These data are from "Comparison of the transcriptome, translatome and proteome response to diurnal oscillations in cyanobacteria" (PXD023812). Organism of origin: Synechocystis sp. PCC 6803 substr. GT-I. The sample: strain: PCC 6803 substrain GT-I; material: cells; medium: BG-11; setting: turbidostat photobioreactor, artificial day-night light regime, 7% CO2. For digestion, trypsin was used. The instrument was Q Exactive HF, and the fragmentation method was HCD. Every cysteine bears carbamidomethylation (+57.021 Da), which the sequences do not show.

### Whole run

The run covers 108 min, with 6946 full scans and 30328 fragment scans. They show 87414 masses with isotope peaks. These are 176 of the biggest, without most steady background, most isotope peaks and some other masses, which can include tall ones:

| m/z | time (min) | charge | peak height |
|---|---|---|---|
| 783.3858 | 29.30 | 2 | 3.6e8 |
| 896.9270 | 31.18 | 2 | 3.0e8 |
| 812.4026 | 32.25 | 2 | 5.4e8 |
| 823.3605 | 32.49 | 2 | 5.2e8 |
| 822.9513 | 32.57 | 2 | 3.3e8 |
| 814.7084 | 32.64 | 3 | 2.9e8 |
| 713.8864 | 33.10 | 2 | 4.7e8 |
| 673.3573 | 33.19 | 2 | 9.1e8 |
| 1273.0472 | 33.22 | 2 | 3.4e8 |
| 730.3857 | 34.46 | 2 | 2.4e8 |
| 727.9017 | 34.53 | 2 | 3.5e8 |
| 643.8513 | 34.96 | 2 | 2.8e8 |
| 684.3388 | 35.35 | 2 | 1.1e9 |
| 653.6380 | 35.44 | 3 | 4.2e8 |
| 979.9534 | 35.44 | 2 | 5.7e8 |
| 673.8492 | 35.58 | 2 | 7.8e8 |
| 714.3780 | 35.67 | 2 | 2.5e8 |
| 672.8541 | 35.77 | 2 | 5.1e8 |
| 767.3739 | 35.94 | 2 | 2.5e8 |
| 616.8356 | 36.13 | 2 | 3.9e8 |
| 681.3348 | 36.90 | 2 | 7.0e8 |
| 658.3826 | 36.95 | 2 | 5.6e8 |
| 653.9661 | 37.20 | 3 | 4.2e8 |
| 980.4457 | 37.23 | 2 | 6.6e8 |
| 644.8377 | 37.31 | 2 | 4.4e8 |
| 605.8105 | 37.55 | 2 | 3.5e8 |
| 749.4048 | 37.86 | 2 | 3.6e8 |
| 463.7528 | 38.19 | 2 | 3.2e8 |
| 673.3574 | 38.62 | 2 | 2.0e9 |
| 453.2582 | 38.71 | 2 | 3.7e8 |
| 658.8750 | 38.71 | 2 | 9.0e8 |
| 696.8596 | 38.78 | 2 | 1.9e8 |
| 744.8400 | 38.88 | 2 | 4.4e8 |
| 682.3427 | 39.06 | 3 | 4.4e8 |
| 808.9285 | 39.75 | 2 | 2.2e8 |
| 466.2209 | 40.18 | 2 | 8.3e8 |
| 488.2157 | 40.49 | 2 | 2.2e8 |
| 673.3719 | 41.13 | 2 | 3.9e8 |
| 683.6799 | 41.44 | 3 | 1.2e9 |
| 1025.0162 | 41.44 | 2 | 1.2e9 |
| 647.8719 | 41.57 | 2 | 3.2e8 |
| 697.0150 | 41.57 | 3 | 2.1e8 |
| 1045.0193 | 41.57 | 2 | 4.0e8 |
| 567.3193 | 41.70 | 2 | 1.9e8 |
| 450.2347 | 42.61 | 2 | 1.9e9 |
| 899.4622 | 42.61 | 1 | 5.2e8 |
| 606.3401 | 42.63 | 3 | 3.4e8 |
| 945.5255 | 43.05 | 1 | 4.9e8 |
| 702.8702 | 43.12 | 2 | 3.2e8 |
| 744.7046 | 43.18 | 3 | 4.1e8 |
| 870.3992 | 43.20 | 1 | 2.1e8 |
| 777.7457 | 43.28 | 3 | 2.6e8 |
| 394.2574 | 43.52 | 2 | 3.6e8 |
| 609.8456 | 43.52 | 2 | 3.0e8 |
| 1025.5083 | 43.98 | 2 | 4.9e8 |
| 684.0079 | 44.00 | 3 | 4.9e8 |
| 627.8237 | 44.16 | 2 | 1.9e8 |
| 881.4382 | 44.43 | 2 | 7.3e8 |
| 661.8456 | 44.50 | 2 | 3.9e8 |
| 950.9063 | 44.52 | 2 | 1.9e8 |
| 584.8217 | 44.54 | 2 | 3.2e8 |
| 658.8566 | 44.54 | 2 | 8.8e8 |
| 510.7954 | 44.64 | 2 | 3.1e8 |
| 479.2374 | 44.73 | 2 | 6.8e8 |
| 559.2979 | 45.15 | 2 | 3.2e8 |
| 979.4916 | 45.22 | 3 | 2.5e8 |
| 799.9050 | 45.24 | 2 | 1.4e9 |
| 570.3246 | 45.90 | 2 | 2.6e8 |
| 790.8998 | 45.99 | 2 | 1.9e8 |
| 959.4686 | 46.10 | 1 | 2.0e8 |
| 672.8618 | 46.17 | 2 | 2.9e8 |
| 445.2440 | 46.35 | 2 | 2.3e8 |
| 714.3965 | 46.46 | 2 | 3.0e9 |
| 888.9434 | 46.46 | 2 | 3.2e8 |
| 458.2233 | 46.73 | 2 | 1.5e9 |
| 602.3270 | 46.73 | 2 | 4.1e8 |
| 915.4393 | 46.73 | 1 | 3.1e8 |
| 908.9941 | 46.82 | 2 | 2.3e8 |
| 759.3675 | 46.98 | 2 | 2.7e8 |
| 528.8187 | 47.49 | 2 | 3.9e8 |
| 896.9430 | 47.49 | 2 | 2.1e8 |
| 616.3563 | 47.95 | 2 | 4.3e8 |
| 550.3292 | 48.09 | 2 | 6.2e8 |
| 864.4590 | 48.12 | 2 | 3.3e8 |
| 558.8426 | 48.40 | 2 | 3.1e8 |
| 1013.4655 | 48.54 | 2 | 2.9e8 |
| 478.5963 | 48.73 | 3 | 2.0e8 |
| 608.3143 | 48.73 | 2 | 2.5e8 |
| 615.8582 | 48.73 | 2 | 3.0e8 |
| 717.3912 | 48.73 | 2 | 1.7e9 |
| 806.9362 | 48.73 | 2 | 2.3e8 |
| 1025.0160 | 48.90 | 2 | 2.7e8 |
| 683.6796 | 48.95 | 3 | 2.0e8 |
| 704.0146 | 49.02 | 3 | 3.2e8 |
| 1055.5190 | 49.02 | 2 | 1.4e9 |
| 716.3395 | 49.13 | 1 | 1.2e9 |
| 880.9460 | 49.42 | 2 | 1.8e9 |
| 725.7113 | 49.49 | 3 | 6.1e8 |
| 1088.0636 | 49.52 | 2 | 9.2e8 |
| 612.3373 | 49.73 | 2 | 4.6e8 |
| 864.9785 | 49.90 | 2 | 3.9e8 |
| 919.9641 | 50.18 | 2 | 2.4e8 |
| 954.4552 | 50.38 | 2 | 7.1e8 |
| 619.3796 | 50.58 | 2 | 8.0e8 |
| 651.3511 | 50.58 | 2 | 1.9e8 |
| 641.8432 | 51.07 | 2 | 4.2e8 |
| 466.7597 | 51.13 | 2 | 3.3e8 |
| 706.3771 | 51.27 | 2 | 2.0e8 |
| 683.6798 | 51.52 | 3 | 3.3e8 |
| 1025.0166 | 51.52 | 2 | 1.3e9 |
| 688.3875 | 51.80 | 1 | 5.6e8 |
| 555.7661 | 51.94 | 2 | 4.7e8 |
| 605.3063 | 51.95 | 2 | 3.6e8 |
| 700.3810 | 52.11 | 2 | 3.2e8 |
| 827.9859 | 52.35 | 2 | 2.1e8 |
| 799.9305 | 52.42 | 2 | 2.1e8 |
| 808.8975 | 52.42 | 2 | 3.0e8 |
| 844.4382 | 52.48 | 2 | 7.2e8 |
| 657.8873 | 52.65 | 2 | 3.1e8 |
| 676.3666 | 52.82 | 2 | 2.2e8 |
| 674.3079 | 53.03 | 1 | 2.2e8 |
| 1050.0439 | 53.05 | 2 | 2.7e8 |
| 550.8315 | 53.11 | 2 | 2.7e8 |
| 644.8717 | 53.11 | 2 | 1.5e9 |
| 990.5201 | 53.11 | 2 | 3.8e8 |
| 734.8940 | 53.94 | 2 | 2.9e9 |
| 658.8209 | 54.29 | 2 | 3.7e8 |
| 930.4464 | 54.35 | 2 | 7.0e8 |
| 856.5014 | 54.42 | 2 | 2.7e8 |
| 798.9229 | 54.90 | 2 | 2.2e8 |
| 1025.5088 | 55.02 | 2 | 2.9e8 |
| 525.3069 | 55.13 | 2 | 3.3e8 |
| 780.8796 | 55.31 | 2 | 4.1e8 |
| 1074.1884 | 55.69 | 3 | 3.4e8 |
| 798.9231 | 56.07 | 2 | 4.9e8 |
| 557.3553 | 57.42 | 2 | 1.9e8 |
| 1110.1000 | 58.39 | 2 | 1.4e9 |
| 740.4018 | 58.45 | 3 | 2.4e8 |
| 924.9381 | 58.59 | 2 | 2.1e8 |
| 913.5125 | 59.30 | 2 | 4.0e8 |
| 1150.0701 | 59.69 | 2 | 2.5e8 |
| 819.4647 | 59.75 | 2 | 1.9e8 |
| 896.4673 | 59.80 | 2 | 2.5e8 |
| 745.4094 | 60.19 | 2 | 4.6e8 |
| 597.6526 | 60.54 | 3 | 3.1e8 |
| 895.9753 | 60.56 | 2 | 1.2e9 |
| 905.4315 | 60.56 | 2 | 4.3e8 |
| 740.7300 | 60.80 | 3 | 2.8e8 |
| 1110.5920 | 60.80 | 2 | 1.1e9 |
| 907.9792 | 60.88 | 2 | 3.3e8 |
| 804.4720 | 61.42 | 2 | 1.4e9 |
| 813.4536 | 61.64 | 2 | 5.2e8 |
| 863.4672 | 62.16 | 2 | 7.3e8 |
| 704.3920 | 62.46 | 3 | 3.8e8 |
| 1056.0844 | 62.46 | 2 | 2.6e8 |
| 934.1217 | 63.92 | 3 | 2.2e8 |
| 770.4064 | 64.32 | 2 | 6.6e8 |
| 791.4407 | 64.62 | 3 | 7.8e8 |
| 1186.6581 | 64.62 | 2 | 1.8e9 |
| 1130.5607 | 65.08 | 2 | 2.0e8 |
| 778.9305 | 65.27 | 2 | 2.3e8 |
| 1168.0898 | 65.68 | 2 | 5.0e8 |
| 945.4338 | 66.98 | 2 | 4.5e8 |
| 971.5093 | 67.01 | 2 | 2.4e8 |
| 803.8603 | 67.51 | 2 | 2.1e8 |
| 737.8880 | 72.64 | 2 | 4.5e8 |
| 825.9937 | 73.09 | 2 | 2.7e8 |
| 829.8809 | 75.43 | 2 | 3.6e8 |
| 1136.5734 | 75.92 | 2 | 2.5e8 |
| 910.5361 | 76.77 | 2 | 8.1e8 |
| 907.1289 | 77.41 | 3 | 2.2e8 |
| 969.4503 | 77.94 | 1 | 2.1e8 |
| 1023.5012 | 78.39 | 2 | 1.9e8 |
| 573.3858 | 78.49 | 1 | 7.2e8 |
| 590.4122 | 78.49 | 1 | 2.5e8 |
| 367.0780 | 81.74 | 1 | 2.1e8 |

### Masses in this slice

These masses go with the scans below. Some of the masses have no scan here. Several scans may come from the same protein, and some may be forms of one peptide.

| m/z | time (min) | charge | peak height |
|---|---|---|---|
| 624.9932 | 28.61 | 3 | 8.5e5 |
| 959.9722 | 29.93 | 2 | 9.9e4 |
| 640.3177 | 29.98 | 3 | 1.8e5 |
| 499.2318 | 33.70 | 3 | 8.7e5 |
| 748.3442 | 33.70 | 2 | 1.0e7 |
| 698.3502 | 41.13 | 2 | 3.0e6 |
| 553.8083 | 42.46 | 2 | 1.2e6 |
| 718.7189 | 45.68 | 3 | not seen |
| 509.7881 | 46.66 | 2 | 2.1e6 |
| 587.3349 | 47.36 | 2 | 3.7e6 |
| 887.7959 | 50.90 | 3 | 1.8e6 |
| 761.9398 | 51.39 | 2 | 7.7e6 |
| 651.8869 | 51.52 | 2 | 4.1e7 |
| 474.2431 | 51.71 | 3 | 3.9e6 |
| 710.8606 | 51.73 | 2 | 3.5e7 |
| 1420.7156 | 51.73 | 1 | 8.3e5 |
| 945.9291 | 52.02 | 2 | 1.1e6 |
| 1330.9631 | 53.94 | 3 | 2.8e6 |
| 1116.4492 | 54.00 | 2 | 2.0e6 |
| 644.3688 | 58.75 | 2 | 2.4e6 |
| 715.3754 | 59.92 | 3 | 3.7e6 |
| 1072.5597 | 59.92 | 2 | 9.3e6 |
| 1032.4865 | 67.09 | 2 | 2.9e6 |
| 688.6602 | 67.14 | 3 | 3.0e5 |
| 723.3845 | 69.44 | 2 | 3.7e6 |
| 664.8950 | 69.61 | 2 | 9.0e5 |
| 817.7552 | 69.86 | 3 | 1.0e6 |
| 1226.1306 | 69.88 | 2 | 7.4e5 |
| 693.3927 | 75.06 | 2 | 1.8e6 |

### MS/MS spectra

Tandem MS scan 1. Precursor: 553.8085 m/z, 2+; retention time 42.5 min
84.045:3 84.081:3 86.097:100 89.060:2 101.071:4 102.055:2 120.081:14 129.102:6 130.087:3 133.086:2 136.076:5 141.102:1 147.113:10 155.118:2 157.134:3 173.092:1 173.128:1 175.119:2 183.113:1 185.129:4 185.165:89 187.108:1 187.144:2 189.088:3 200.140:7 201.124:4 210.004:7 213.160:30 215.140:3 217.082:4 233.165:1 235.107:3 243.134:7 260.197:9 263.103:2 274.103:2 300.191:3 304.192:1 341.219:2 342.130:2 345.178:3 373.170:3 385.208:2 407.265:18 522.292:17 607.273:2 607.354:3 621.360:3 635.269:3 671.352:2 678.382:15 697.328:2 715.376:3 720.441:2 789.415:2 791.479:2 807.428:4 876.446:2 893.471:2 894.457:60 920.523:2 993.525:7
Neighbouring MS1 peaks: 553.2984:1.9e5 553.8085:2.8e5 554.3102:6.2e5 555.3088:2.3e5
Annotated peaks: 147.113 is y(1); 260.197 is y(2); 407.265 is y(3); 522.292 is y(4); 621.360 is y(5); 678.382 is y(6); 807.428 is y(7); 894.457 is y(8); 993.525 is y(9); 213.160 is b(2); 300.191 is b(3); 129.102 is y(1)-H2O; 130.087 is y(1)-NH3; 789.415 is y(7)-H2O; 876.446 is y(8)-H2O; 185.165 is a(2); 187.108 is internal VS; 189.088 is internal SE-CO; 217.082 is internal SE; 235.107 is internal N[+0.9840]F-CO; 263.103 is internal N[+0.9840]F; 274.103 is internal SEG; 373.170 is internal VSEG; 84.045 is immonium E-H2O; 84.081 is immonium K-NH3; 86.097 is immonium L/I; 102.055 is immonium E; 120.081 is immonium F
Proposed peptide: IVSEGVN[+0.9840]FLK (confidence 99%)

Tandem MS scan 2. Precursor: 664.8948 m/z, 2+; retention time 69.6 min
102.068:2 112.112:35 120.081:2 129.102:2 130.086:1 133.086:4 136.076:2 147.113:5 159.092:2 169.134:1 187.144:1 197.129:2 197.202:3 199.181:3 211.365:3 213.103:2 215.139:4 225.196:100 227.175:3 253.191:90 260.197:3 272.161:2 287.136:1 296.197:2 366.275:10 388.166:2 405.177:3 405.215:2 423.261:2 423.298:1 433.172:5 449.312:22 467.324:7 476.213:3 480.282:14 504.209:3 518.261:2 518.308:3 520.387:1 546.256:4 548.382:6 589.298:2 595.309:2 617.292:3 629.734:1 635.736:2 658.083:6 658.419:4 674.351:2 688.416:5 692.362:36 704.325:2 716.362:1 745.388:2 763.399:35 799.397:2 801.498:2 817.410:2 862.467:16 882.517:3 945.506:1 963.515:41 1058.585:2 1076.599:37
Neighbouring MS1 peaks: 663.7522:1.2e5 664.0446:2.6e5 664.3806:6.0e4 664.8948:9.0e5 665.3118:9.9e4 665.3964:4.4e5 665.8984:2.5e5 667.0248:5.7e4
Annotated peaks: 147.113 is y(1); 260.197 is y(2); 423.261 is y(3); 480.282 is y(4); 595.309 is y(5); 692.362 is y(6); 763.399 is y(7); 862.467 is y(8); 963.515 is y(9); 1076.599 is y(10); 253.191 is b(2); 366.275 is b(3); 467.324 is b(4); 129.102 is y(1)-H2O; 130.086 is y(1)-NH3; 674.351 is y(6)-H2O; 745.388 is y(7)-H2O; 945.506 is y(9)-H2O; 1058.585 is y(10)-H2O; 449.312 is b(4)-H2O; 548.382 is b(5)-H2O; 112.112 is a(1); 225.196 is a(2); 187.144 is internal IT-CO; 197.129 is internal IT-H2O; 199.181 is internal LI-CO; 215.139 is internal IT; 227.175 is internal LI; 272.161 is internal TVA; 433.172 is internal PDGY; 546.256 is internal PDGYL; 136.076 is immonium Y
Proposed peptide: [+26.0157]-LLITVAPDGYLK (confidence 85%)

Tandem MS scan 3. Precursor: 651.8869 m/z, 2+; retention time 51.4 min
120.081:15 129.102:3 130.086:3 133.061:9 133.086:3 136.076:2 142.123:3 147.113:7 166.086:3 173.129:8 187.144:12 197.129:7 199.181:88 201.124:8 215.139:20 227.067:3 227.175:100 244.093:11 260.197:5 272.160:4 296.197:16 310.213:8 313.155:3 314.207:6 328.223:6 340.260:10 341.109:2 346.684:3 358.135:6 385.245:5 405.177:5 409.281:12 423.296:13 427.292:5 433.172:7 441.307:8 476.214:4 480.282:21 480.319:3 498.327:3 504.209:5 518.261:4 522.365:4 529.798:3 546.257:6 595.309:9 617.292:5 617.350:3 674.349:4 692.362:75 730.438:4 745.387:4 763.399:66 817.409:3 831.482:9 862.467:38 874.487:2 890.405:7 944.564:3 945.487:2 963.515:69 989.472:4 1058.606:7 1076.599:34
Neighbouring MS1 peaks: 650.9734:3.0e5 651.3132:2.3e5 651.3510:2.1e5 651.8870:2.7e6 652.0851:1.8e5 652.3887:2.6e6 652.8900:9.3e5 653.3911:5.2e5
Against scan 2, the neutral mass is about 26.02 Da lighter. Recurring here: scan 2's y(2), y(4), y(5), y(6), y(7), y(8), y(9) and y(10). Moved by the same mass: that scan's b(2) to 227.175, b(3) to 340.260, b(4) to 441.307.
Annotated peaks: 147.113 is y(1); 260.197 is y(2); 480.282 is y(4); 595.309 is y(5); 692.362 is y(6); 346.684 is y(6)²⁺; 763.399 is y(7); 862.467 is y(8); 963.515 is y(9); 1076.599 is y(10); 227.175 is b(2); 340.260 is b(3); 441.307 is b(4); 129.102 is y(1)-H2O; 130.086 is y(1)-NH3; 674.349 is y(6)-H2O; 745.387 is y(7)-H2O; 529.798 is y(10)-H2O²⁺; 423.296 is b(4)-H2O; 522.365 is b(5)-H2O; 199.181 is a(2); 173.129 is internal TV-CO; 187.144 is internal IT-CO; 197.129 is internal IT-H2O; 201.124 is internal TV; 215.139 is internal IT; 272.160 is internal TVA; 296.197 is internal ITV-H2O; 310.213 is internal LIT-H2O; 314.207 is internal ITV; 328.223 is internal LIT; 385.245 is internal ITVA; 427.292 is internal LITV; 433.172 is internal PDGY; 546.257 is internal PDGYL; 136.076 is immonium Y
Proposed peptide: LLITVAPDGYLK (confidence 99%)

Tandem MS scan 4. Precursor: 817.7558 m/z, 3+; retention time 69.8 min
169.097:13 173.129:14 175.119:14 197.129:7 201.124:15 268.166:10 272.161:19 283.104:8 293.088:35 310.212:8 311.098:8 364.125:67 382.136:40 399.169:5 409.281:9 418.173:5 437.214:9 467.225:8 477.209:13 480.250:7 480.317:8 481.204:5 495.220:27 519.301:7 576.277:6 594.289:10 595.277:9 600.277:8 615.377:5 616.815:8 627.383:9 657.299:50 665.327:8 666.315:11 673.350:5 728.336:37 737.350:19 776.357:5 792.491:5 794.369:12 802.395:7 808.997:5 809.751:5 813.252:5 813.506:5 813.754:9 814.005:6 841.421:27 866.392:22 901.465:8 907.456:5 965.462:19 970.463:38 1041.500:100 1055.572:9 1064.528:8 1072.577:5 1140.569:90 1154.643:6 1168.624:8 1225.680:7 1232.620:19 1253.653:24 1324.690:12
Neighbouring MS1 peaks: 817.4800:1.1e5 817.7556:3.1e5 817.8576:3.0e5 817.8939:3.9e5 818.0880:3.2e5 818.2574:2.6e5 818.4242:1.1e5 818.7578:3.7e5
Annotated peaks: 480.250 is y(4); 595.277 is y(5); 666.315 is y(6); 737.350 is y(7); 866.392 is y(8); 965.462 is y(9); 1064.528 is y(10); 1232.620 is y(12); 616.815 is y(12)²⁺; 201.124 is b(2); 272.161 is b(3); 1072.577 is b(11); 673.350 is y(7)-CH4SO; 802.395 is y(8)-CH4SO; 901.465 is y(9)-CH4SO; 1168.624 is y(12)-CH4SO; 173.129 is a(2)
Proposed peptide: SIAVGMIETLGFPAVVEAADSM[+15.9949]VK (confidence 90%)

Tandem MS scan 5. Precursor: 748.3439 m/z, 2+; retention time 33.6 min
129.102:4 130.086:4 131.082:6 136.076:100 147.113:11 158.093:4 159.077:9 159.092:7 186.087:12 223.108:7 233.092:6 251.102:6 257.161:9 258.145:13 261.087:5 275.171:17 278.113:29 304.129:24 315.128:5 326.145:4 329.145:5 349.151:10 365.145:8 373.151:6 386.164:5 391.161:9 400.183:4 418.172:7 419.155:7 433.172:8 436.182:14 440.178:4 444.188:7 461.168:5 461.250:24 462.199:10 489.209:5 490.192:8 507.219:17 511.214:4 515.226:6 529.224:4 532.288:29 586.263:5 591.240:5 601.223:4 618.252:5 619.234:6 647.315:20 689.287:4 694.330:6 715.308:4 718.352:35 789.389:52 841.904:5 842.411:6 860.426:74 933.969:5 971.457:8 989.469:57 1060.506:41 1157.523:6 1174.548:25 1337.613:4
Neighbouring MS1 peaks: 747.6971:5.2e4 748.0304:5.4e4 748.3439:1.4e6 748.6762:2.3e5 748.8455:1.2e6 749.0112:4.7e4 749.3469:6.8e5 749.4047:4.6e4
Annotated peaks: 147.113 is y(1); 275.171 is y(2); 461.250 is y(3); 532.288 is y(4); 647.315 is y(5); 718.352 is y(6); 789.389 is y(7); 860.426 is y(8); 989.469 is y(9); 1060.506 is y(10); 1174.548 is y(11); 1337.613 is y(12); 159.077 is b(2); 436.182 is b(4); 507.219 is b(5); 129.102 is y(1)-H2O; 130.086 is y(1)-NH3; 257.161 is y(2)-H2O; 258.145 is y(2)-NH3; 842.411 is y(8)-H2O; 971.457 is y(9)-H2O; 1157.523 is y(11)-NH3; 304.129 is b(3)-H2O; 418.172 is b(4)-H2O; 419.155 is b(4)-NH3; 489.209 is b(5)-H2O; 490.192 is b(5)-NH3; 618.252 is b(6)-H2O; 619.234 is b(6)-NH3; 689.287 is b(7)-H2O; 131.082 is a(2); 158.093 is internal NA-CO; 186.087 is internal NA; 223.108 is internal SY-CO; 233.092 is internal SY-H2O; 251.102 is internal SY; 278.113 is internal YN; 315.128 is internal NAE; 329.145 is internal AAAD; 349.151 is internal YNA; 365.145 is internal SYN; 373.151 is internal DAW; 386.164 is internal NAEA; 444.188 is internal ADAW; 136.076 is immonium Y; 159.092 is immonium W
Proposed peptide: ASYNAEAAADAWQK (confidence 99%)

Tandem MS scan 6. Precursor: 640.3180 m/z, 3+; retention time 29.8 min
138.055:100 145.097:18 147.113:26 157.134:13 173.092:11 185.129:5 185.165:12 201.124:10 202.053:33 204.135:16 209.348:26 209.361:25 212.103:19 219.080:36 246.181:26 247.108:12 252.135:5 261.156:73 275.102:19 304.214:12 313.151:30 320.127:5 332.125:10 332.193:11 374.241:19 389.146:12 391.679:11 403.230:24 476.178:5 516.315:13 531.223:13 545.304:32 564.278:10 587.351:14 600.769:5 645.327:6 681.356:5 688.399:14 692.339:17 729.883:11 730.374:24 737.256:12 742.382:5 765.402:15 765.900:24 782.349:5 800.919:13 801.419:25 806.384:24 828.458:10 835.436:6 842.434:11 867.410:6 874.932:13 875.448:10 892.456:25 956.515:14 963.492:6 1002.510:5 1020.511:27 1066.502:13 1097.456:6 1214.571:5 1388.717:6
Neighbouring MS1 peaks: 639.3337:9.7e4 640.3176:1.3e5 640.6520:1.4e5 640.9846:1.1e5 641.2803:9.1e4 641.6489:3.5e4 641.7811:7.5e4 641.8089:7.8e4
Annotated peaks: 147.113 is y(1); 261.156 is y(2); 332.193 is y(3); 403.230 is y(4); 516.315 is y(5); 587.351 is y(6); 688.399 is y(7); 835.436 is y(8); 892.456 is y(9); 963.492 is y(10); 1020.511 is y(11); 1388.717 is y(15); 219.080 is b(2); 531.223 is b(5); 828.458 is y(9)-CH4SO; 956.515 is y(11)-CH4SO; 1002.510 is y(11)-H2O; 252.135 is b(3)-CH4SO; 564.278 is b(6)-CH4SO; 782.349 is b(8)-H2O; 1066.502 is b(12)-H2O; 313.151 is internal PNT; 320.127 is internal M[+15.9949]TA
Proposed peptide: AM[+15.9949]PNTPATVGAGM[+15.9949]TAIAANK (confidence 99%)

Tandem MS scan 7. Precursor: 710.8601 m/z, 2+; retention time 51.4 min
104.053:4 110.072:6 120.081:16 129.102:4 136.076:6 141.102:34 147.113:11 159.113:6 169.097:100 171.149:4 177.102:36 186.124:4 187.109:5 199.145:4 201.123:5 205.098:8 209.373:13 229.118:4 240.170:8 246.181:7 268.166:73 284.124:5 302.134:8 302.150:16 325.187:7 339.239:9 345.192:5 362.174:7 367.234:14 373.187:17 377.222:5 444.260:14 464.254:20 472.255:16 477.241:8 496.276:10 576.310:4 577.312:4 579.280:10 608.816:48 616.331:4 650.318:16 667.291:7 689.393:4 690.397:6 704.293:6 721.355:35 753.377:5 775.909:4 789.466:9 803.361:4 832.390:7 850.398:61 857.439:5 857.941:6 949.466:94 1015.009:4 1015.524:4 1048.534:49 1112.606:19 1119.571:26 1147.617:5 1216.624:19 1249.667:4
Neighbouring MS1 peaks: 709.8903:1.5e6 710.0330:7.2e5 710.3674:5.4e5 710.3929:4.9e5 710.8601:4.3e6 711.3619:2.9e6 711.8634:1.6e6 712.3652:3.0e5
Annotated peaks: 147.113 is y(1); 246.181 is y(2); 377.222 is y(3); 464.254 is y(4); 579.280 is y(5); 650.318 is y(6); 721.355 is y(7); 850.398 is y(8); 949.466 is y(9); 1048.534 is y(10); 1119.571 is y(11); 1216.624 is y(12); 608.816 is y(12)²⁺; 205.098 is b(2); 302.150 is b(3); 373.187 is b(4); 472.255 is b(5); 129.102 is y(1)-H2O; 832.390 is y(8)-H2O; 177.102 is a(2); 345.192 is a(4); 444.260 is a(5); 141.102 is internal PA-CO; 169.097 is internal PA; 171.149 is internal VV-CO; 199.145 is internal VV; 201.123 is internal VE-CO; 229.118 is internal VE; 268.166 is internal PAV; 367.234 is internal PAVV; 496.276 is internal PAVVE; 104.053 is immonium M; 120.081 is immonium F
Proposed peptide: GFPAVVEAADSMVK (confidence 99%)

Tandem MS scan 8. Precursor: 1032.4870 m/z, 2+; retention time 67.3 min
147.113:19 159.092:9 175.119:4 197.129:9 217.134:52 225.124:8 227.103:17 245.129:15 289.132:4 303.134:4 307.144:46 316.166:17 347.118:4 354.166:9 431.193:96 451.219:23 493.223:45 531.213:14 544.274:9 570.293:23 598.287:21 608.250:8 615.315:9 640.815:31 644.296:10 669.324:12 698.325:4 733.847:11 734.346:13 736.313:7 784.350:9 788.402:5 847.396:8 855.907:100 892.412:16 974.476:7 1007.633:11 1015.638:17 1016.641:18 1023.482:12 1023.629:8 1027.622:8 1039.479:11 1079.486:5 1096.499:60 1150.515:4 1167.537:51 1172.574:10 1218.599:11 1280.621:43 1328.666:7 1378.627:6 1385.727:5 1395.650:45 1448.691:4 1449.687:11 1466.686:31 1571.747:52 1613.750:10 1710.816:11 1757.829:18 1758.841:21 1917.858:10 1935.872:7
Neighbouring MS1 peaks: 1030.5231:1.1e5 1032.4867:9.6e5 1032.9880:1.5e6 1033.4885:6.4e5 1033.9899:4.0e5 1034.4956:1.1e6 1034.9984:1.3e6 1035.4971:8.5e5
Annotated peaks: 147.113 is y(1); 307.144 is y(2); 493.223 is y(3); 608.250 is y(4); 736.313 is y(5); 892.412 is y(6); 1039.479 is y(7); 1096.499 is y(8); 1167.537 is y(9); 1280.621 is y(10); 640.815 is y(10)²⁺; 1395.650 is y(11); 698.325 is y(11)²⁺; 1466.686 is y(12); 733.847 is y(12)²⁺; 1613.750 is y(13); 1710.816 is y(14); 855.907 is y(14)²⁺; 225.124 is b(2); 354.166 is b(3); 451.219 is b(4); 598.287 is b(5); 669.324 is b(6); 784.350 is b(7); 1328.666 is b(12); 1571.747 is b(14); 1757.829 is b(15); 1917.858 is b(16); 289.132 is y(2)-H2O; 1150.515 is y(9)-NH3; 1378.627 is y(11)-NH3; 847.396 is y(14)-NH3²⁺; 197.129 is a(2); 570.293 is a(5); 1023.482 is precursor-H2O²⁺; 217.134 is internal PF-CO; 227.103 is internal EP; 245.129 is internal PF; 316.166 is internal PFA; 347.118 is internal WC; 431.193 is internal PFAD; 544.274 is internal PFADL; 615.315 is internal PFADLA; 159.092 is immonium W; 734.346 is y(12)²⁺ isotope; 1758.841 is b(15) isotope
Proposed peptide: [-17.0265]-QLEPFADLAGFRQDWCK (confidence 99%)

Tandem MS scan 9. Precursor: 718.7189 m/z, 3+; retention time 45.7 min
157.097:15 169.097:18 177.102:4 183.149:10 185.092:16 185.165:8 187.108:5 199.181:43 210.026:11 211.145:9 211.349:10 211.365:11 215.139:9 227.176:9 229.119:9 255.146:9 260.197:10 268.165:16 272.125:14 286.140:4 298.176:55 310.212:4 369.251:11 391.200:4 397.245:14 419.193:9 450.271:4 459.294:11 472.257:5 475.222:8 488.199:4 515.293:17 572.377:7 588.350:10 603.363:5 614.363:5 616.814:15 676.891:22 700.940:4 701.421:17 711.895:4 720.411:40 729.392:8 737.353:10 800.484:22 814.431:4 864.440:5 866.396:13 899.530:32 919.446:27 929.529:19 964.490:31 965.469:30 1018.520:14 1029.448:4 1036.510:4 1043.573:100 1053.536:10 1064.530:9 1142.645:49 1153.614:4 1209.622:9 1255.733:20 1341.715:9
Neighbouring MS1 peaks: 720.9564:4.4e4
Annotated peaks: 260.197 is y(2); 588.350 is y(5); 899.530 is y(8); 450.271 is y(8)²⁺; 1341.715 is y(12); 964.490 is y(18)²⁺; 227.176 is b(2); 711.895 is y(13)-H2O²⁺; 199.181 is a(2)
Proposed peptide: LIN[+0.9840]SVADVVNNDPTIGDRLK (confidence 40%); or LINSVADVVN[+0.9840]NDPTIGDRLK (confidence 10%); or LINSVADVVNN[+0.9840]DPTIGDRLK (confidence 10%)

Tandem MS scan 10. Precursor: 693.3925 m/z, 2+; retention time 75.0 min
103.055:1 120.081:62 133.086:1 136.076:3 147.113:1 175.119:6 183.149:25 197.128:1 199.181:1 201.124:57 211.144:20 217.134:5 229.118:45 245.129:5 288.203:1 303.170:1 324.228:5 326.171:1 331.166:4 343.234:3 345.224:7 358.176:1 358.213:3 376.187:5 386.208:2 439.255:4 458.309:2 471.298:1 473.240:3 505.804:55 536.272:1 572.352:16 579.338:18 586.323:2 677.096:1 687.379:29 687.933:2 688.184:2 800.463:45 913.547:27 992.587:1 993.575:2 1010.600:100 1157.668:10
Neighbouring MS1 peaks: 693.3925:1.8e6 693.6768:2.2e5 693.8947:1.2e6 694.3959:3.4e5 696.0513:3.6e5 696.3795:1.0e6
Annotated peaks: 175.119 is y(1); 288.203 is y(2); 345.224 is y(3); 458.309 is y(4); 572.352 is y(5); 687.379 is y(6); 800.463 is y(7); 913.547 is y(8); 1010.600 is y(9); 505.804 is y(9)²⁺; 1157.668 is y(10); 579.338 is y(10)²⁺; 229.118 is b(2); 376.187 is b(3); 473.240 is b(4); 586.323 is b(5); 992.587 is y(9)-H2O; 993.575 is y(9)-NH3; 358.176 is b(3)-H2O; 201.124 is a(2); 183.149 is internal PL-CO; 211.144 is internal PL; 217.134 is internal FP-CO; 245.129 is internal FP; 324.228 is internal PLL; 358.213 is internal IFP; 439.255 is internal PLLD; 471.298 is internal IFPL; 120.081 is immonium F
Proposed peptide: DIFPLLDNLGLR (confidence 99%)

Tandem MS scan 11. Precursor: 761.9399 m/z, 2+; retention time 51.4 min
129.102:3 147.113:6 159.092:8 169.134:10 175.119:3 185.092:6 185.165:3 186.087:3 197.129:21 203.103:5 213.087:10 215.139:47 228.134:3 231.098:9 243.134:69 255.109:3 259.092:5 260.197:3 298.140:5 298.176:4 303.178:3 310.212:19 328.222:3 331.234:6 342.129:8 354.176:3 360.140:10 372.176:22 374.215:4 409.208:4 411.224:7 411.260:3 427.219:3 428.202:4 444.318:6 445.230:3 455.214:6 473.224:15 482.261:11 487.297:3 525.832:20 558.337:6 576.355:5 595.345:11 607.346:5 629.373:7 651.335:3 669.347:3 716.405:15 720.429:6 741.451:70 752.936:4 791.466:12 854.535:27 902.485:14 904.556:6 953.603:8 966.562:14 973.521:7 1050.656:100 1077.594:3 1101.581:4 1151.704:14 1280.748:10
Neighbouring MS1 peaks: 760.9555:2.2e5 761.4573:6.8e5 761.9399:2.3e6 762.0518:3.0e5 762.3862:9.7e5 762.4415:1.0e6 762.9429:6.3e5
Annotated peaks: none
Proposed peptide: unknown

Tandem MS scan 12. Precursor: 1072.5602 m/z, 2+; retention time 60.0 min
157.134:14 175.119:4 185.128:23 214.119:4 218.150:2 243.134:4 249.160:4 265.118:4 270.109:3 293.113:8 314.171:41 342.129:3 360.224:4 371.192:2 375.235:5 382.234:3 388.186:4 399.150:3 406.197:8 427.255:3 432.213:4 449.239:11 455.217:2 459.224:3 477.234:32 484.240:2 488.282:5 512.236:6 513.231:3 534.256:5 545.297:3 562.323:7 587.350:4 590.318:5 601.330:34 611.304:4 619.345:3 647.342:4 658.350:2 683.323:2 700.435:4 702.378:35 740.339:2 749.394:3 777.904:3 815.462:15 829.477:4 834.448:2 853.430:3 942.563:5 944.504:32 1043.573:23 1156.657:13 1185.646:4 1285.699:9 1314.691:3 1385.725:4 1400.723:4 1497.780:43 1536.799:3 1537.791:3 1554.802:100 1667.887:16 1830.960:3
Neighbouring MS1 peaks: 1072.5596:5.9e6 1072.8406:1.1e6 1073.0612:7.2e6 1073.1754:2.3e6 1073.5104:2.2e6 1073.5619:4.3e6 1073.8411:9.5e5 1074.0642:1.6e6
Annotated peaks: 175.119 is y(1); 375.235 is y(3); 601.330 is y(5); 702.378 is y(6); 815.462 is y(7); 944.504 is y(8); 1043.573 is y(9); 1156.657 is y(10); 1285.699 is y(11); 1400.723 is y(12); 1497.780 is y(13); 749.394 is y(13)²⁺; 1554.802 is y(14); 777.904 is y(14)²⁺; 1667.887 is y(15); 834.448 is y(15)²⁺; 1830.960 is y(16); 185.128 is b(2); 314.171 is b(3); 477.234 is b(4); 590.318 is b(5); 647.342 is b(6); 1536.799 is y(14)-H2O; 459.224 is b(4)-H2O; 157.134 is a(2); 449.239 is a(4); 562.323 is a(5); 619.345 is a(6); 243.134 is internal LE; 265.118 is internal EY-CO; 270.109 is internal GPD; 293.113 is internal EY; 342.129 is internal PDE; 388.186 is internal LEY-H2O; 399.150 is internal GPDE; 406.197 is internal LEY; 455.217 is internal PDEL; 683.323 is internal PDELVE; 1537.791 is y(14)-H2O isotope
Proposed peptide: ALEYIGPDELVEITPESIR (confidence 99%)

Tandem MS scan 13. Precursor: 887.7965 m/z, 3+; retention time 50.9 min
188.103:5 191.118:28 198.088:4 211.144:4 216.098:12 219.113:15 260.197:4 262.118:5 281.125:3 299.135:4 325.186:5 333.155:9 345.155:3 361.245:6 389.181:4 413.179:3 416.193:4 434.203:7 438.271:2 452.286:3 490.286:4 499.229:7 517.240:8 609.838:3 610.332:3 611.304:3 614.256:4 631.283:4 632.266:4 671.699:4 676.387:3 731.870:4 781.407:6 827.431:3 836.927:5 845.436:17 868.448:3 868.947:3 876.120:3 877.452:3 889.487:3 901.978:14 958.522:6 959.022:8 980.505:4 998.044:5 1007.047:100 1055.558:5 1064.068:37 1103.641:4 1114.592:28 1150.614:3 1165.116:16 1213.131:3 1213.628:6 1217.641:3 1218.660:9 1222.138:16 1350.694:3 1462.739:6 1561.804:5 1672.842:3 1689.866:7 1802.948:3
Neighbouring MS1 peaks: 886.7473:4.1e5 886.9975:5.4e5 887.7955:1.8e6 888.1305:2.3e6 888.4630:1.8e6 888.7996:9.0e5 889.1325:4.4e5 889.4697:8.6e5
Annotated peaks: 260.197 is y(2); 361.245 is y(3); 490.286 is y(4); 676.387 is y(6); 1103.641 is y(10); 1218.660 is y(11); 609.838 is y(11)²⁺; 1462.739 is y(13); 731.870 is y(13)²⁺; 1561.804 is y(14); 781.407 is y(14)²⁺; 1689.866 is y(15); 845.436 is y(15)²⁺; 1802.948 is y(16); 901.978 is y(16)²⁺; 958.522 is y(17)²⁺; 1007.047 is y(18)²⁺; 1064.068 is y(19)²⁺; 1114.592 is y(20)²⁺; 1165.116 is y(21)²⁺; 1222.138 is y(22)²⁺; 219.113 is b(2); 333.155 is b(3); 434.203 is b(4); 1672.842 is y(15)-NH3; 836.927 is y(15)-NH3²⁺; 998.044 is y(18)-H2O²⁺; 1055.558 is y(19)-NH3²⁺; 1213.131 is y(22)-H2O²⁺; 1213.628 is y(22)-NH3²⁺; 416.193 is b(4)-H2O; 517.240 is b(5)-H2O; 631.283 is b(6)-H2O; 632.266 is b(6)-NH3; 191.118 is a(2); 188.103 is internal NT-CO; 198.088 is internal NT-H2O; 211.144 is internal PL; 216.098 is internal NT; 262.118 is internal FN; 325.186 is internal NPL; 438.271 is internal NPLI; 452.286 is internal PLIQ; 959.022 is y(17)²⁺ isotope
Proposed peptide: AFNTTNPLIQVEDDRTGLSVETLK (confidence 99%)

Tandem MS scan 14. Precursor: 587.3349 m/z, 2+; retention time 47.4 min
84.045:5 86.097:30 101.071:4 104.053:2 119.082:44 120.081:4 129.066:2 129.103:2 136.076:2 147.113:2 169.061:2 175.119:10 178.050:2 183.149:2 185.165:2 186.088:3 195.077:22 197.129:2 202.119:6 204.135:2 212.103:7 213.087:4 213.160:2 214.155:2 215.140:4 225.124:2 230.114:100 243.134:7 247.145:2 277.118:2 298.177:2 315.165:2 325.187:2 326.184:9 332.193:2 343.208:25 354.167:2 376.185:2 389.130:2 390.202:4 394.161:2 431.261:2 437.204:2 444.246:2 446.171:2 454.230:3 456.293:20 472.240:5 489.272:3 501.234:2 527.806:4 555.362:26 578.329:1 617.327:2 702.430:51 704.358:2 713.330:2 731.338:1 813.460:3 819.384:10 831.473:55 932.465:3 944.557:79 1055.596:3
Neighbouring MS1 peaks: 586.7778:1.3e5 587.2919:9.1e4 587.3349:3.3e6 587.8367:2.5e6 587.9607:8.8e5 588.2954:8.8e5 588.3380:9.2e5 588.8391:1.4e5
Annotated peaks: 175.119 is y(1); 343.208 is y(3); 456.293 is y(4); 555.362 is y(5); 702.430 is y(6); 944.557 is y(8); 230.114 is b(2); 472.240 is b(4); 326.184 is y(3)-NH3; 1055.596 is y(9)-NH3; 527.806 is y(9)-H2O²⁺; 212.103 is b(2)-H2O; 213.087 is b(2)-NH3; 325.187 is b(3)-H2O; 454.230 is b(4)-H2O; 202.119 is a(2); 444.246 is a(4); 578.329 is precursor-H2O²⁺; 185.165 is internal VI-CO; 213.160 is internal VI; 215.140 is internal LE-CO; 225.124 is internal LE-H2O; 243.134 is internal LE; 247.145 is internal FV; 277.118 is internal EF; 376.185 is internal EFV; 390.202 is internal LEF; 489.272 is internal LEFV; 84.045 is immonium E-H2O; 86.097 is immonium L/I; 101.071 is immonium Q; 120.081 is immonium F
Proposed peptide: TQLEFVIPAR (confidence 99%)
Further peaks fit a co-eluting peptide: MQDAITAVINSADVQGK (3+), giving 147.113 is y(1); 204.135 is y(2); 332.193 is y(3); 431.261 is y(4); 446.171 is b(4); 617.327 is y(6); 704.358 is y(7); 731.338 is b(7)

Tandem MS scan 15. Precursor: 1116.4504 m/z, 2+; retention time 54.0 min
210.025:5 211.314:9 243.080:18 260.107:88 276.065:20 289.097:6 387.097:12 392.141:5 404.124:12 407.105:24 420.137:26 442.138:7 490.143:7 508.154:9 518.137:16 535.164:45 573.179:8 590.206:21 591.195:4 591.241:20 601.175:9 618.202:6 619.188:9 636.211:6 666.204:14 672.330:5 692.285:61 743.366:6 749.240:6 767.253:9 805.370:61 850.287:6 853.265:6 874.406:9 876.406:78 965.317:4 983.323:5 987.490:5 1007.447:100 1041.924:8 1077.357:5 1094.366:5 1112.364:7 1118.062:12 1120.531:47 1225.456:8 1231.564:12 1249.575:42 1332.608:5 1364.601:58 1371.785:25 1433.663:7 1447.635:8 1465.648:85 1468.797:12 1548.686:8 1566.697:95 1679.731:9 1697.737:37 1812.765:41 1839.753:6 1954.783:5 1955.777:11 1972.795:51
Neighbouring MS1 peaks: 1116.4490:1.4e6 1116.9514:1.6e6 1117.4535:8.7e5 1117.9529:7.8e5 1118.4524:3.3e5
Annotated peaks: 591.241 is y(5); 692.285 is y(6); 805.370 is y(7); 876.406 is y(8); 1007.447 is y(9); 1120.531 is y(10); 1249.575 is y(11); 1364.601 is y(12); 1465.648 is y(13); 1566.697 is y(14); 1697.737 is y(15); 1812.765 is y(16); 1972.795 is y(17); 260.107 is b(2); 420.137 is b(3); 535.164 is b(4); 666.204 is b(5); 767.253 is b(6); 983.323 is b(8); 1112.364 is b(9); 1225.456 is b(10); 1231.564 is y(11)-H2O; 1447.635 is y(13)-H2O; 1548.686 is y(14)-H2O; 1679.731 is y(15)-H2O; 1954.783 is y(17)-H2O; 1955.777 is y(17)-NH3; 1041.924 is y(18)-H2O²⁺; 243.080 is b(2)-NH3; 518.137 is b(4)-NH3; 749.240 is b(6)-H2O; 850.287 is b(7)-H2O; 965.317 is b(8)-H2O; 1094.366 is b(9)-H2O; 392.141 is a(3); 276.065 is internal CD; 289.097 is internal QC; 404.124 is internal QCD; 407.105 is internal CDM; 508.154 is internal CDMT
Proposed peptide: MQCDMTTDEIMALTRGEDD (confidence 99%)

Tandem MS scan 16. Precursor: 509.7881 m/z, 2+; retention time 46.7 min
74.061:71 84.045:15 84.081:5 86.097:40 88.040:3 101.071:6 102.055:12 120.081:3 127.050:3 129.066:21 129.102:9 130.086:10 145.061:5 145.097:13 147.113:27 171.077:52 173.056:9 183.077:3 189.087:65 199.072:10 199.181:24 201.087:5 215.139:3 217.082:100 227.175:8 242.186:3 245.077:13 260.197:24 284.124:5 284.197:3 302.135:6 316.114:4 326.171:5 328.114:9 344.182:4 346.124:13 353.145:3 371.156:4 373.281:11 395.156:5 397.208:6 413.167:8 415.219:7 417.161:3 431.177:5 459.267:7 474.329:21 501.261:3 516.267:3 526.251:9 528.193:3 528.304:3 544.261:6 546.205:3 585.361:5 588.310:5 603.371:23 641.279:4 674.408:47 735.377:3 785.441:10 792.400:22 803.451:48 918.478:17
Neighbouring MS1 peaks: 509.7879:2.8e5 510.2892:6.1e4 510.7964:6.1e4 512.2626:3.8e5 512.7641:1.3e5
Annotated peaks: 459.267 is y(4); 588.310 is y(5); 735.377 is y(6); 792.400 is y(7); 227.175 is b(2); 284.197 is b(3); 199.181 is a(2); 84.045 is immonium E-H2O; 86.097 is immonium L/I; 102.055 is immonium E; 120.081 is immonium F
Proposed peptide: LLGFEGLNR (confidence 90%)

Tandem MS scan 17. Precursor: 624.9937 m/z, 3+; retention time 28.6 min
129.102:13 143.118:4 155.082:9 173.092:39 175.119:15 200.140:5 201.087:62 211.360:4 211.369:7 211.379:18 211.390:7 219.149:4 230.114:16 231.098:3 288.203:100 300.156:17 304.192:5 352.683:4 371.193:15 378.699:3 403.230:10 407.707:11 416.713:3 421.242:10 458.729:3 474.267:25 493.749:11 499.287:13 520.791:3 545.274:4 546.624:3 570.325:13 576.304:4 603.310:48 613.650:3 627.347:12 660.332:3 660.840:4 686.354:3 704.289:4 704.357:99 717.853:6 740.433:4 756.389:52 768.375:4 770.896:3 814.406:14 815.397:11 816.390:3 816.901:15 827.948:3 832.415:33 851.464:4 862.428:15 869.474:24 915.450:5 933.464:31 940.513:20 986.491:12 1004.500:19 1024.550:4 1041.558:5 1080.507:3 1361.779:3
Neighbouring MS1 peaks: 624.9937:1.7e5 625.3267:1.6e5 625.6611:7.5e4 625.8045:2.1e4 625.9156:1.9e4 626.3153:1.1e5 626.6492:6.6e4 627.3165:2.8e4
Annotated peaks: 175.119 is y(1); 288.203 is y(2); 403.230 is y(3); 474.267 is y(4); 603.310 is y(5); 704.357 is y(6); 352.683 is y(6)²⁺; 832.415 is y(7); 416.713 is y(7)²⁺; 933.464 is y(8); 1004.500 is y(9); 201.087 is b(2); 300.156 is b(3); 371.193 is b(4); 499.287 is b(5); 627.347 is b(6); 756.389 is b(7); 378.699 is b(7)²⁺; 869.474 is b(8); 940.513 is b(9); 1041.558 is b(10); 686.354 is y(6)-H2O; 814.406 is y(7)-H2O; 815.397 is y(7)-NH3; 407.707 is y(7)-H2O²⁺; 915.450 is y(8)-H2O; 986.491 is y(9)-H2O; 493.749 is y(9)-H2O²⁺; 827.948 is y(15)-H2O²⁺; 851.464 is b(8)-H2O; 576.304 is b(11)-H2O²⁺; 173.092 is a(2); 200.140 is internal AK; 230.114 is internal TQ; 231.098 is internal TE
Proposed peptide: AEVAKQEIATQTEADLR (confidence 99%)

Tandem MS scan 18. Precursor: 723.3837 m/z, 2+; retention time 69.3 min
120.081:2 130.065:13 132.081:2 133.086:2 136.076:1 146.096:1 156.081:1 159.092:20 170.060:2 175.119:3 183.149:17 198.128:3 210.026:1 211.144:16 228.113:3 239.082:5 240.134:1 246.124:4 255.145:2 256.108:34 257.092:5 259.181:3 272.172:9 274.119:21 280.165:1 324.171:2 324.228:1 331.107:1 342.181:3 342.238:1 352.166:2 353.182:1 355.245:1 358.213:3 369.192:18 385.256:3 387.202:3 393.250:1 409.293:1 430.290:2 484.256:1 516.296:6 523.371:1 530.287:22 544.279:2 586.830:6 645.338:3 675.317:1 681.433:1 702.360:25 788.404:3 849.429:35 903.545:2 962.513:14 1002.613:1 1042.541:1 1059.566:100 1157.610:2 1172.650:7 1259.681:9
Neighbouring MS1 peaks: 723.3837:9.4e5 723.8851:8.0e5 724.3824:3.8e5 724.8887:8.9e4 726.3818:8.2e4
Annotated peaks: 175.119 is y(1); 272.172 is y(2); 385.256 is y(3); 516.296 is y(4); 645.338 is y(5); 702.360 is y(6); 849.429 is y(7); 962.513 is y(8); 1059.566 is y(9); 530.287 is y(9)²⁺; 1172.650 is y(10); 586.830 is y(10)²⁺; 1259.681 is y(11); 274.119 is b(2); 387.202 is b(3); 484.256 is b(4); 255.145 is y(2)-NH3; 1042.541 is y(9)-NH3; 256.108 is b(2)-H2O; 369.192 is b(3)-H2O; 246.124 is a(2); 183.149 is internal LP-CO; 211.144 is internal LP; 324.228 is internal LPL; 358.213 is internal PLF; 544.279 is internal PLFGE; 675.317 is internal PLFGEM; 120.081 is immonium F; 159.092 is immonium W
Proposed peptide: WSLPLFGEMLPR (confidence 99%)

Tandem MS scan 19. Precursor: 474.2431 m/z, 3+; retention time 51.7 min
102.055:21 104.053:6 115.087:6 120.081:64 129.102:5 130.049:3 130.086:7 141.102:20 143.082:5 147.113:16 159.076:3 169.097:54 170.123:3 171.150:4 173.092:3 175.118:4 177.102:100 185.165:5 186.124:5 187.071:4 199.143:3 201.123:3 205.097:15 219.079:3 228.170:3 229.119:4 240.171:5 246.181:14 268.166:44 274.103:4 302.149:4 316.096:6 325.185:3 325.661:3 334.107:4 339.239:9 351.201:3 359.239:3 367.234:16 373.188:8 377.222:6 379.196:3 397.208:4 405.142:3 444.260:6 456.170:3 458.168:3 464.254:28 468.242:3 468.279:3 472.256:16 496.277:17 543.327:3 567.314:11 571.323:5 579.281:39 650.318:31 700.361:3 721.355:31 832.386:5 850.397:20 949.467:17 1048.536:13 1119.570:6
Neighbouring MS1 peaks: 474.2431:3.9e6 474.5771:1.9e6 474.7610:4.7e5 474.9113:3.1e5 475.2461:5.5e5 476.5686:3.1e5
Same neutral mass as scan 7, in a different charge state and at about the same time. The peaks in common include scan 7's y(4), y(5), y(6), y(7), y(8), y(9), y(10) and y(11).
Annotated peaks: 147.113 is y(1); 246.181 is y(2); 377.222 is y(3); 464.254 is y(4); 579.281 is y(5); 650.318 is y(6); 325.661 is y(6)²⁺; 721.355 is y(7); 850.397 is y(8); 949.467 is y(9); 1048.536 is y(10); 1119.570 is y(11); 205.097 is b(2); 302.149 is b(3); 373.188 is b(4); 472.256 is b(5); 571.323 is b(6); 700.361 is b(7); 129.102 is y(1)-H2O; 130.086 is y(1)-NH3; 228.170 is y(2)-H2O; 832.386 is y(8)-H2O; 177.102 is a(2); 444.260 is a(5); 543.327 is a(6); 468.242 is precursor-H2O³⁺; 115.087 is internal AA-CO; 141.102 is internal PA-CO; 143.082 is internal AA; 159.076 is internal AD-CO; 169.097 is internal PA; 171.150 is internal VV-CO; 187.071 is internal AD; 199.143 is internal VV; 201.123 is internal VE-CO; 219.079 is internal SM; 229.119 is internal VE; 268.166 is internal PAV; 274.103 is internal ADS; 316.096 is internal DSM-H2O; 334.107 is internal DSM; 367.234 is internal PAVV; 405.142 is internal ADSM; 496.277 is internal PAVVE; 567.314 is internal PAVVEA; 102.055 is immonium E; 104.053 is immonium M; 120.081 is immonium F
Proposed peptide: GFPAVVEAADSMVK (confidence 99%)

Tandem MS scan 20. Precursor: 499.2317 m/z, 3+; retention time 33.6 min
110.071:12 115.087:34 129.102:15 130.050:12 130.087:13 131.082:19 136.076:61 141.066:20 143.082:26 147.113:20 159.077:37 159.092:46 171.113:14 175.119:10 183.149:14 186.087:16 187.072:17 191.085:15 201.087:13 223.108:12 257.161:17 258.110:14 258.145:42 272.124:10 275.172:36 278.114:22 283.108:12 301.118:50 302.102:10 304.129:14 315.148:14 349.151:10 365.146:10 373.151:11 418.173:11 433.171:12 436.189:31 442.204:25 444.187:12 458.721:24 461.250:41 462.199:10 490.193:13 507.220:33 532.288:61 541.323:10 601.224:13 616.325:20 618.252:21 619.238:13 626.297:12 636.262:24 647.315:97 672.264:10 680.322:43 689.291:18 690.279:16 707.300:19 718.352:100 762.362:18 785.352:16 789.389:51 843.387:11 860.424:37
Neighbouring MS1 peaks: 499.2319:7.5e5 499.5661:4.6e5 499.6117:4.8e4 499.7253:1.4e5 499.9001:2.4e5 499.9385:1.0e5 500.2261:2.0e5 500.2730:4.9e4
Same neutral mass as scan 5, at another charge and at about the same time. The peaks in common include scan 5's y(1), y(2), y(3), y(4), y(5), y(6), y(7) and y(8).
Annotated peaks: 147.113 is y(1); 275.172 is y(2); 461.250 is y(3); 532.288 is y(4); 647.315 is y(5); 718.352 is y(6); 789.389 is y(7); 860.424 is y(8); 159.077 is b(2); 507.220 is b(5); 636.262 is b(6); 707.300 is b(7); 129.102 is y(1)-H2O; 130.087 is y(1)-NH3; 257.161 is y(2)-H2O; 258.145 is y(2)-NH3; 141.066 is b(2)-H2O; 304.129 is b(3)-H2O; 418.173 is b(4)-H2O; 490.193 is b(5)-NH3; 618.252 is b(6)-H2O; 619.238 is b(6)-NH3; 689.291 is b(7)-H2O; 690.279 is b(7)-NH3; 131.082 is a(2); 115.087 is internal AA-CO; 143.082 is internal AA; 186.087 is internal NA; 187.072 is internal AD; 201.087 is internal AE; 258.110 is internal AAD; 272.124 is internal AEA; 278.114 is internal YN; 315.148 is internal WQ; 349.151 is internal YNA; 365.146 is internal SYN; 373.151 is internal DAW; 444.187 is internal ADAW; 136.076 is immonium Y; 159.092 is immonium W
Proposed peptide: ASYNAEAAADAWQK (confidence 99%)

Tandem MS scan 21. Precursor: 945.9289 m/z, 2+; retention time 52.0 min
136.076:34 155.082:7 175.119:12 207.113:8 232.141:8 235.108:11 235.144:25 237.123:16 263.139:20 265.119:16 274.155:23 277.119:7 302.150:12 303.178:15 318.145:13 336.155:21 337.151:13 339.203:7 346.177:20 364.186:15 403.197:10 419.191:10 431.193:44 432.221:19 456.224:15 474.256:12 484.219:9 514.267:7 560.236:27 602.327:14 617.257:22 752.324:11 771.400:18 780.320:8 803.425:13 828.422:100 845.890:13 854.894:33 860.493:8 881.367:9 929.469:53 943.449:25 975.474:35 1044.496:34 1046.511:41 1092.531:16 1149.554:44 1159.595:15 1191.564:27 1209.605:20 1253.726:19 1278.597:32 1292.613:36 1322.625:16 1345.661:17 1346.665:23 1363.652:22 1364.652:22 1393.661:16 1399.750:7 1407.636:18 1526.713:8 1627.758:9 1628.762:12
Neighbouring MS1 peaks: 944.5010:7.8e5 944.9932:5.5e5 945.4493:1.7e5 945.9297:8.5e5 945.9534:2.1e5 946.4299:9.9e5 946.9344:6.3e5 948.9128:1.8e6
Annotated peaks: 175.119 is y(1); 232.141 is y(2); 303.178 is y(3); 432.221 is y(4); 602.327 is y(6); 828.422 is y(8); 929.469 is y(9); 1092.531 is y(10); 1149.554 is y(11); 1278.597 is y(12); 1407.636 is y(13); 854.894 is y(16)²⁺; 337.151 is b(4); 484.219 is b(5); 845.890 is y(16)-H2O²⁺; 155.082 is a(2); 456.224 is a(5); 302.150 is internal PGF; 419.191 is internal GYTP; 431.193 is internal PGFE; 560.236 is internal PGFEE; 617.257 is internal PGFEEG; 136.076 is immonium Y
Proposed peptide: [-17.0265]-QAPGFEEGYTPEGIEAGR (confidence 99%)

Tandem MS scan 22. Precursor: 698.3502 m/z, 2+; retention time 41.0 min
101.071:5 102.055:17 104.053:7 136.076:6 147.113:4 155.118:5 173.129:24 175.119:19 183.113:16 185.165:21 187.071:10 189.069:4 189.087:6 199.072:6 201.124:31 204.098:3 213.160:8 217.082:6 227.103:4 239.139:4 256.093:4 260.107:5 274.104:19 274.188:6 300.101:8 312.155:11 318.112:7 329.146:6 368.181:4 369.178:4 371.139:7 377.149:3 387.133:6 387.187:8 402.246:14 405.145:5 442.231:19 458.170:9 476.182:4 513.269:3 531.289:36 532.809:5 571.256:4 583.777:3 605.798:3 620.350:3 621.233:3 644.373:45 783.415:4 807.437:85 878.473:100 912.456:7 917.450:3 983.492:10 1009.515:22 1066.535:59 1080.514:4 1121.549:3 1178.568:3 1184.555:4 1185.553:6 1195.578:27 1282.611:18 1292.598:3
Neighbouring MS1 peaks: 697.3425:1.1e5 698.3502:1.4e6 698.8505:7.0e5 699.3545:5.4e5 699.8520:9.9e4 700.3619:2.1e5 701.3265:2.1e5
Annotated peaks: 175.119 is y(1); 274.188 is y(2); 402.246 is y(3); 531.289 is y(4); 644.373 is y(5); 807.437 is y(6); 878.473 is y(7); 1009.515 is y(8); 1066.535 is y(9); 1195.578 is y(10); 1282.611 is y(11); 201.124 is b(2); 387.187 is b(4); 183.113 is b(2)-H2O; 312.155 is b(3)-H2O; 369.178 is b(4)-H2O; 571.256 is b(6)-H2O; 173.129 is a(2); 187.071 is internal EG; 189.069 is internal GM; 189.087 is internal SE-CO; 199.072 is internal SE-H2O; 217.082 is internal SE; 256.093 is internal SEG-H2O; 260.107 is internal GMA; 274.104 is internal SEG; 300.101 is internal EGM-H2O; 318.112 is internal EGM; 405.145 is internal SEGM; 101.071 is immonium Q; 102.055 is immonium E; 104.053 is immonium M; 136.076 is immonium Y
Proposed peptide: LSEGMAYIEQVR (confidence 99%)

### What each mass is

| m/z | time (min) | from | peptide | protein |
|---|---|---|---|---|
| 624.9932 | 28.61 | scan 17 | AEVAKQEIATQTEADLR | atpF |
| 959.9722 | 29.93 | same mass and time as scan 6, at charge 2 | AM[+15.9949]PNTPATVGAGM[+15.9949]TAIAANK | proC |
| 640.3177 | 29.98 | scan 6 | AM[+15.9949]PNTPATVGAGM[+15.9949]TAIAANK | proC |
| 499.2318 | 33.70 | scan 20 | ASYNAEAAADAWQK | sll1298 |
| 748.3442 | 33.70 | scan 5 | ASYNAEAAADAWQK | sll1298 |
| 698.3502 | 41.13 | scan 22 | LSEGMAYIEQVR | Ssr6048 protein (Q6YRV6) |
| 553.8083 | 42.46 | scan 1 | IVSEGVN[+0.9840]FLK | slr0075 |
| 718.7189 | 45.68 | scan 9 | LIN[+0.9840]SVADVVNNDPTIGDRLK (only a guess) | glgP, if the peptide is right |
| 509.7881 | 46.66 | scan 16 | LLGFEGLNR | bipA |
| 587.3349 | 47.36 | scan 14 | TQLEFVIPAR | bipA |
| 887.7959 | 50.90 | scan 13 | AFNTTNPLIQVEDDRTGLSVETLK | glgP |
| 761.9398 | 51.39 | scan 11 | not assigned | - |
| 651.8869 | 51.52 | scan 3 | LLITVAPDGYLK | Slr1619 protein (P72897) |
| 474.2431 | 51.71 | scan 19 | GFPAVVEAADSMVK | ccmK1 (or a close relative) |
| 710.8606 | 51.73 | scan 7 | GFPAVVEAADSMVK | ccmK1 (or a close relative) |
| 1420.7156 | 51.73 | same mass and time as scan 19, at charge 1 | GFPAVVEAADSMVK | ccmK1 (or a close relative) |
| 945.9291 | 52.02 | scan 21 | [-17.0265]-QAPGFEEGYTPEGIEAGR | sll1298 |
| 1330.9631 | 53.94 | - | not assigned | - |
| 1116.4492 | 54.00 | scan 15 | MQCDMTTDEIMALTRGEDD | Ssr6048 protein (Q6YRV6) |
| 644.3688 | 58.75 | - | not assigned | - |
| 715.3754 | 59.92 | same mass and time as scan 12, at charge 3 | ALEYIGPDELVEITPESIR | bipA |
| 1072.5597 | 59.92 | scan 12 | ALEYIGPDELVEITPESIR | bipA |
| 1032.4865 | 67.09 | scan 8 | [-17.0265]-QLEPFADLAGFRQDWCK | glgP |
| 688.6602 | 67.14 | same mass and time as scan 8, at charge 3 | [-17.0265]-QLEPFADLAGFRQDWCK | glgP |
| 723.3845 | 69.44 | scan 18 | WSLPLFGEMLPR | glgP |
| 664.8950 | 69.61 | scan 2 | [+26.0157]-LLITVAPDGYLK | Slr1619 protein (P72897) |
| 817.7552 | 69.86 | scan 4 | SIAVGMIETLGFPAVVEAADSM[+15.9949]VK | ccmK1 |
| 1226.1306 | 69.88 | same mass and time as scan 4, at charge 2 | SIAVGMIETLGFPAVVEAADSM[+15.9949]VK | ccmK1 |
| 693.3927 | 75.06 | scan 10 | DIFPLLDNLGLR | Sll1173 protein (P74191) |

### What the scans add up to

- Scans 4, 7 and 19: 2 peptides of Carboxysome shell protein CcmK1 (ccmK1, P72760). These scans cover residues 2-25 of its 111 residues. 1 of the peptides could also come from a close relative.
- Scans 5, 20 and 21: 2 peptides of Putative carboxymethylenebutenolidase (sll1298, P73163). These scans cover residues 71-88 and 223-236 of its 246 residues.
- Scans 8, 13 and 18: 3 peptides of Glycogen phosphorylase (glgP, P73511). These scans cover residues 7-30, 386-397 and 519-535 of its 849 residues. Scan 9 may belong here too.
- Scans 12, 14 and 16: 3 peptides of Large ribosomal subunit assembly factor BipA (bipA, P72749). These scans cover residues 254-262, 437-446 and 567-585 of its 597 residues.
- Scans 15 and 22: 2 peptides of Ssr6048 protein (ssr6048, Q6YRV6). These scans cover residues 43-54 and 57-75 of its 75 residues.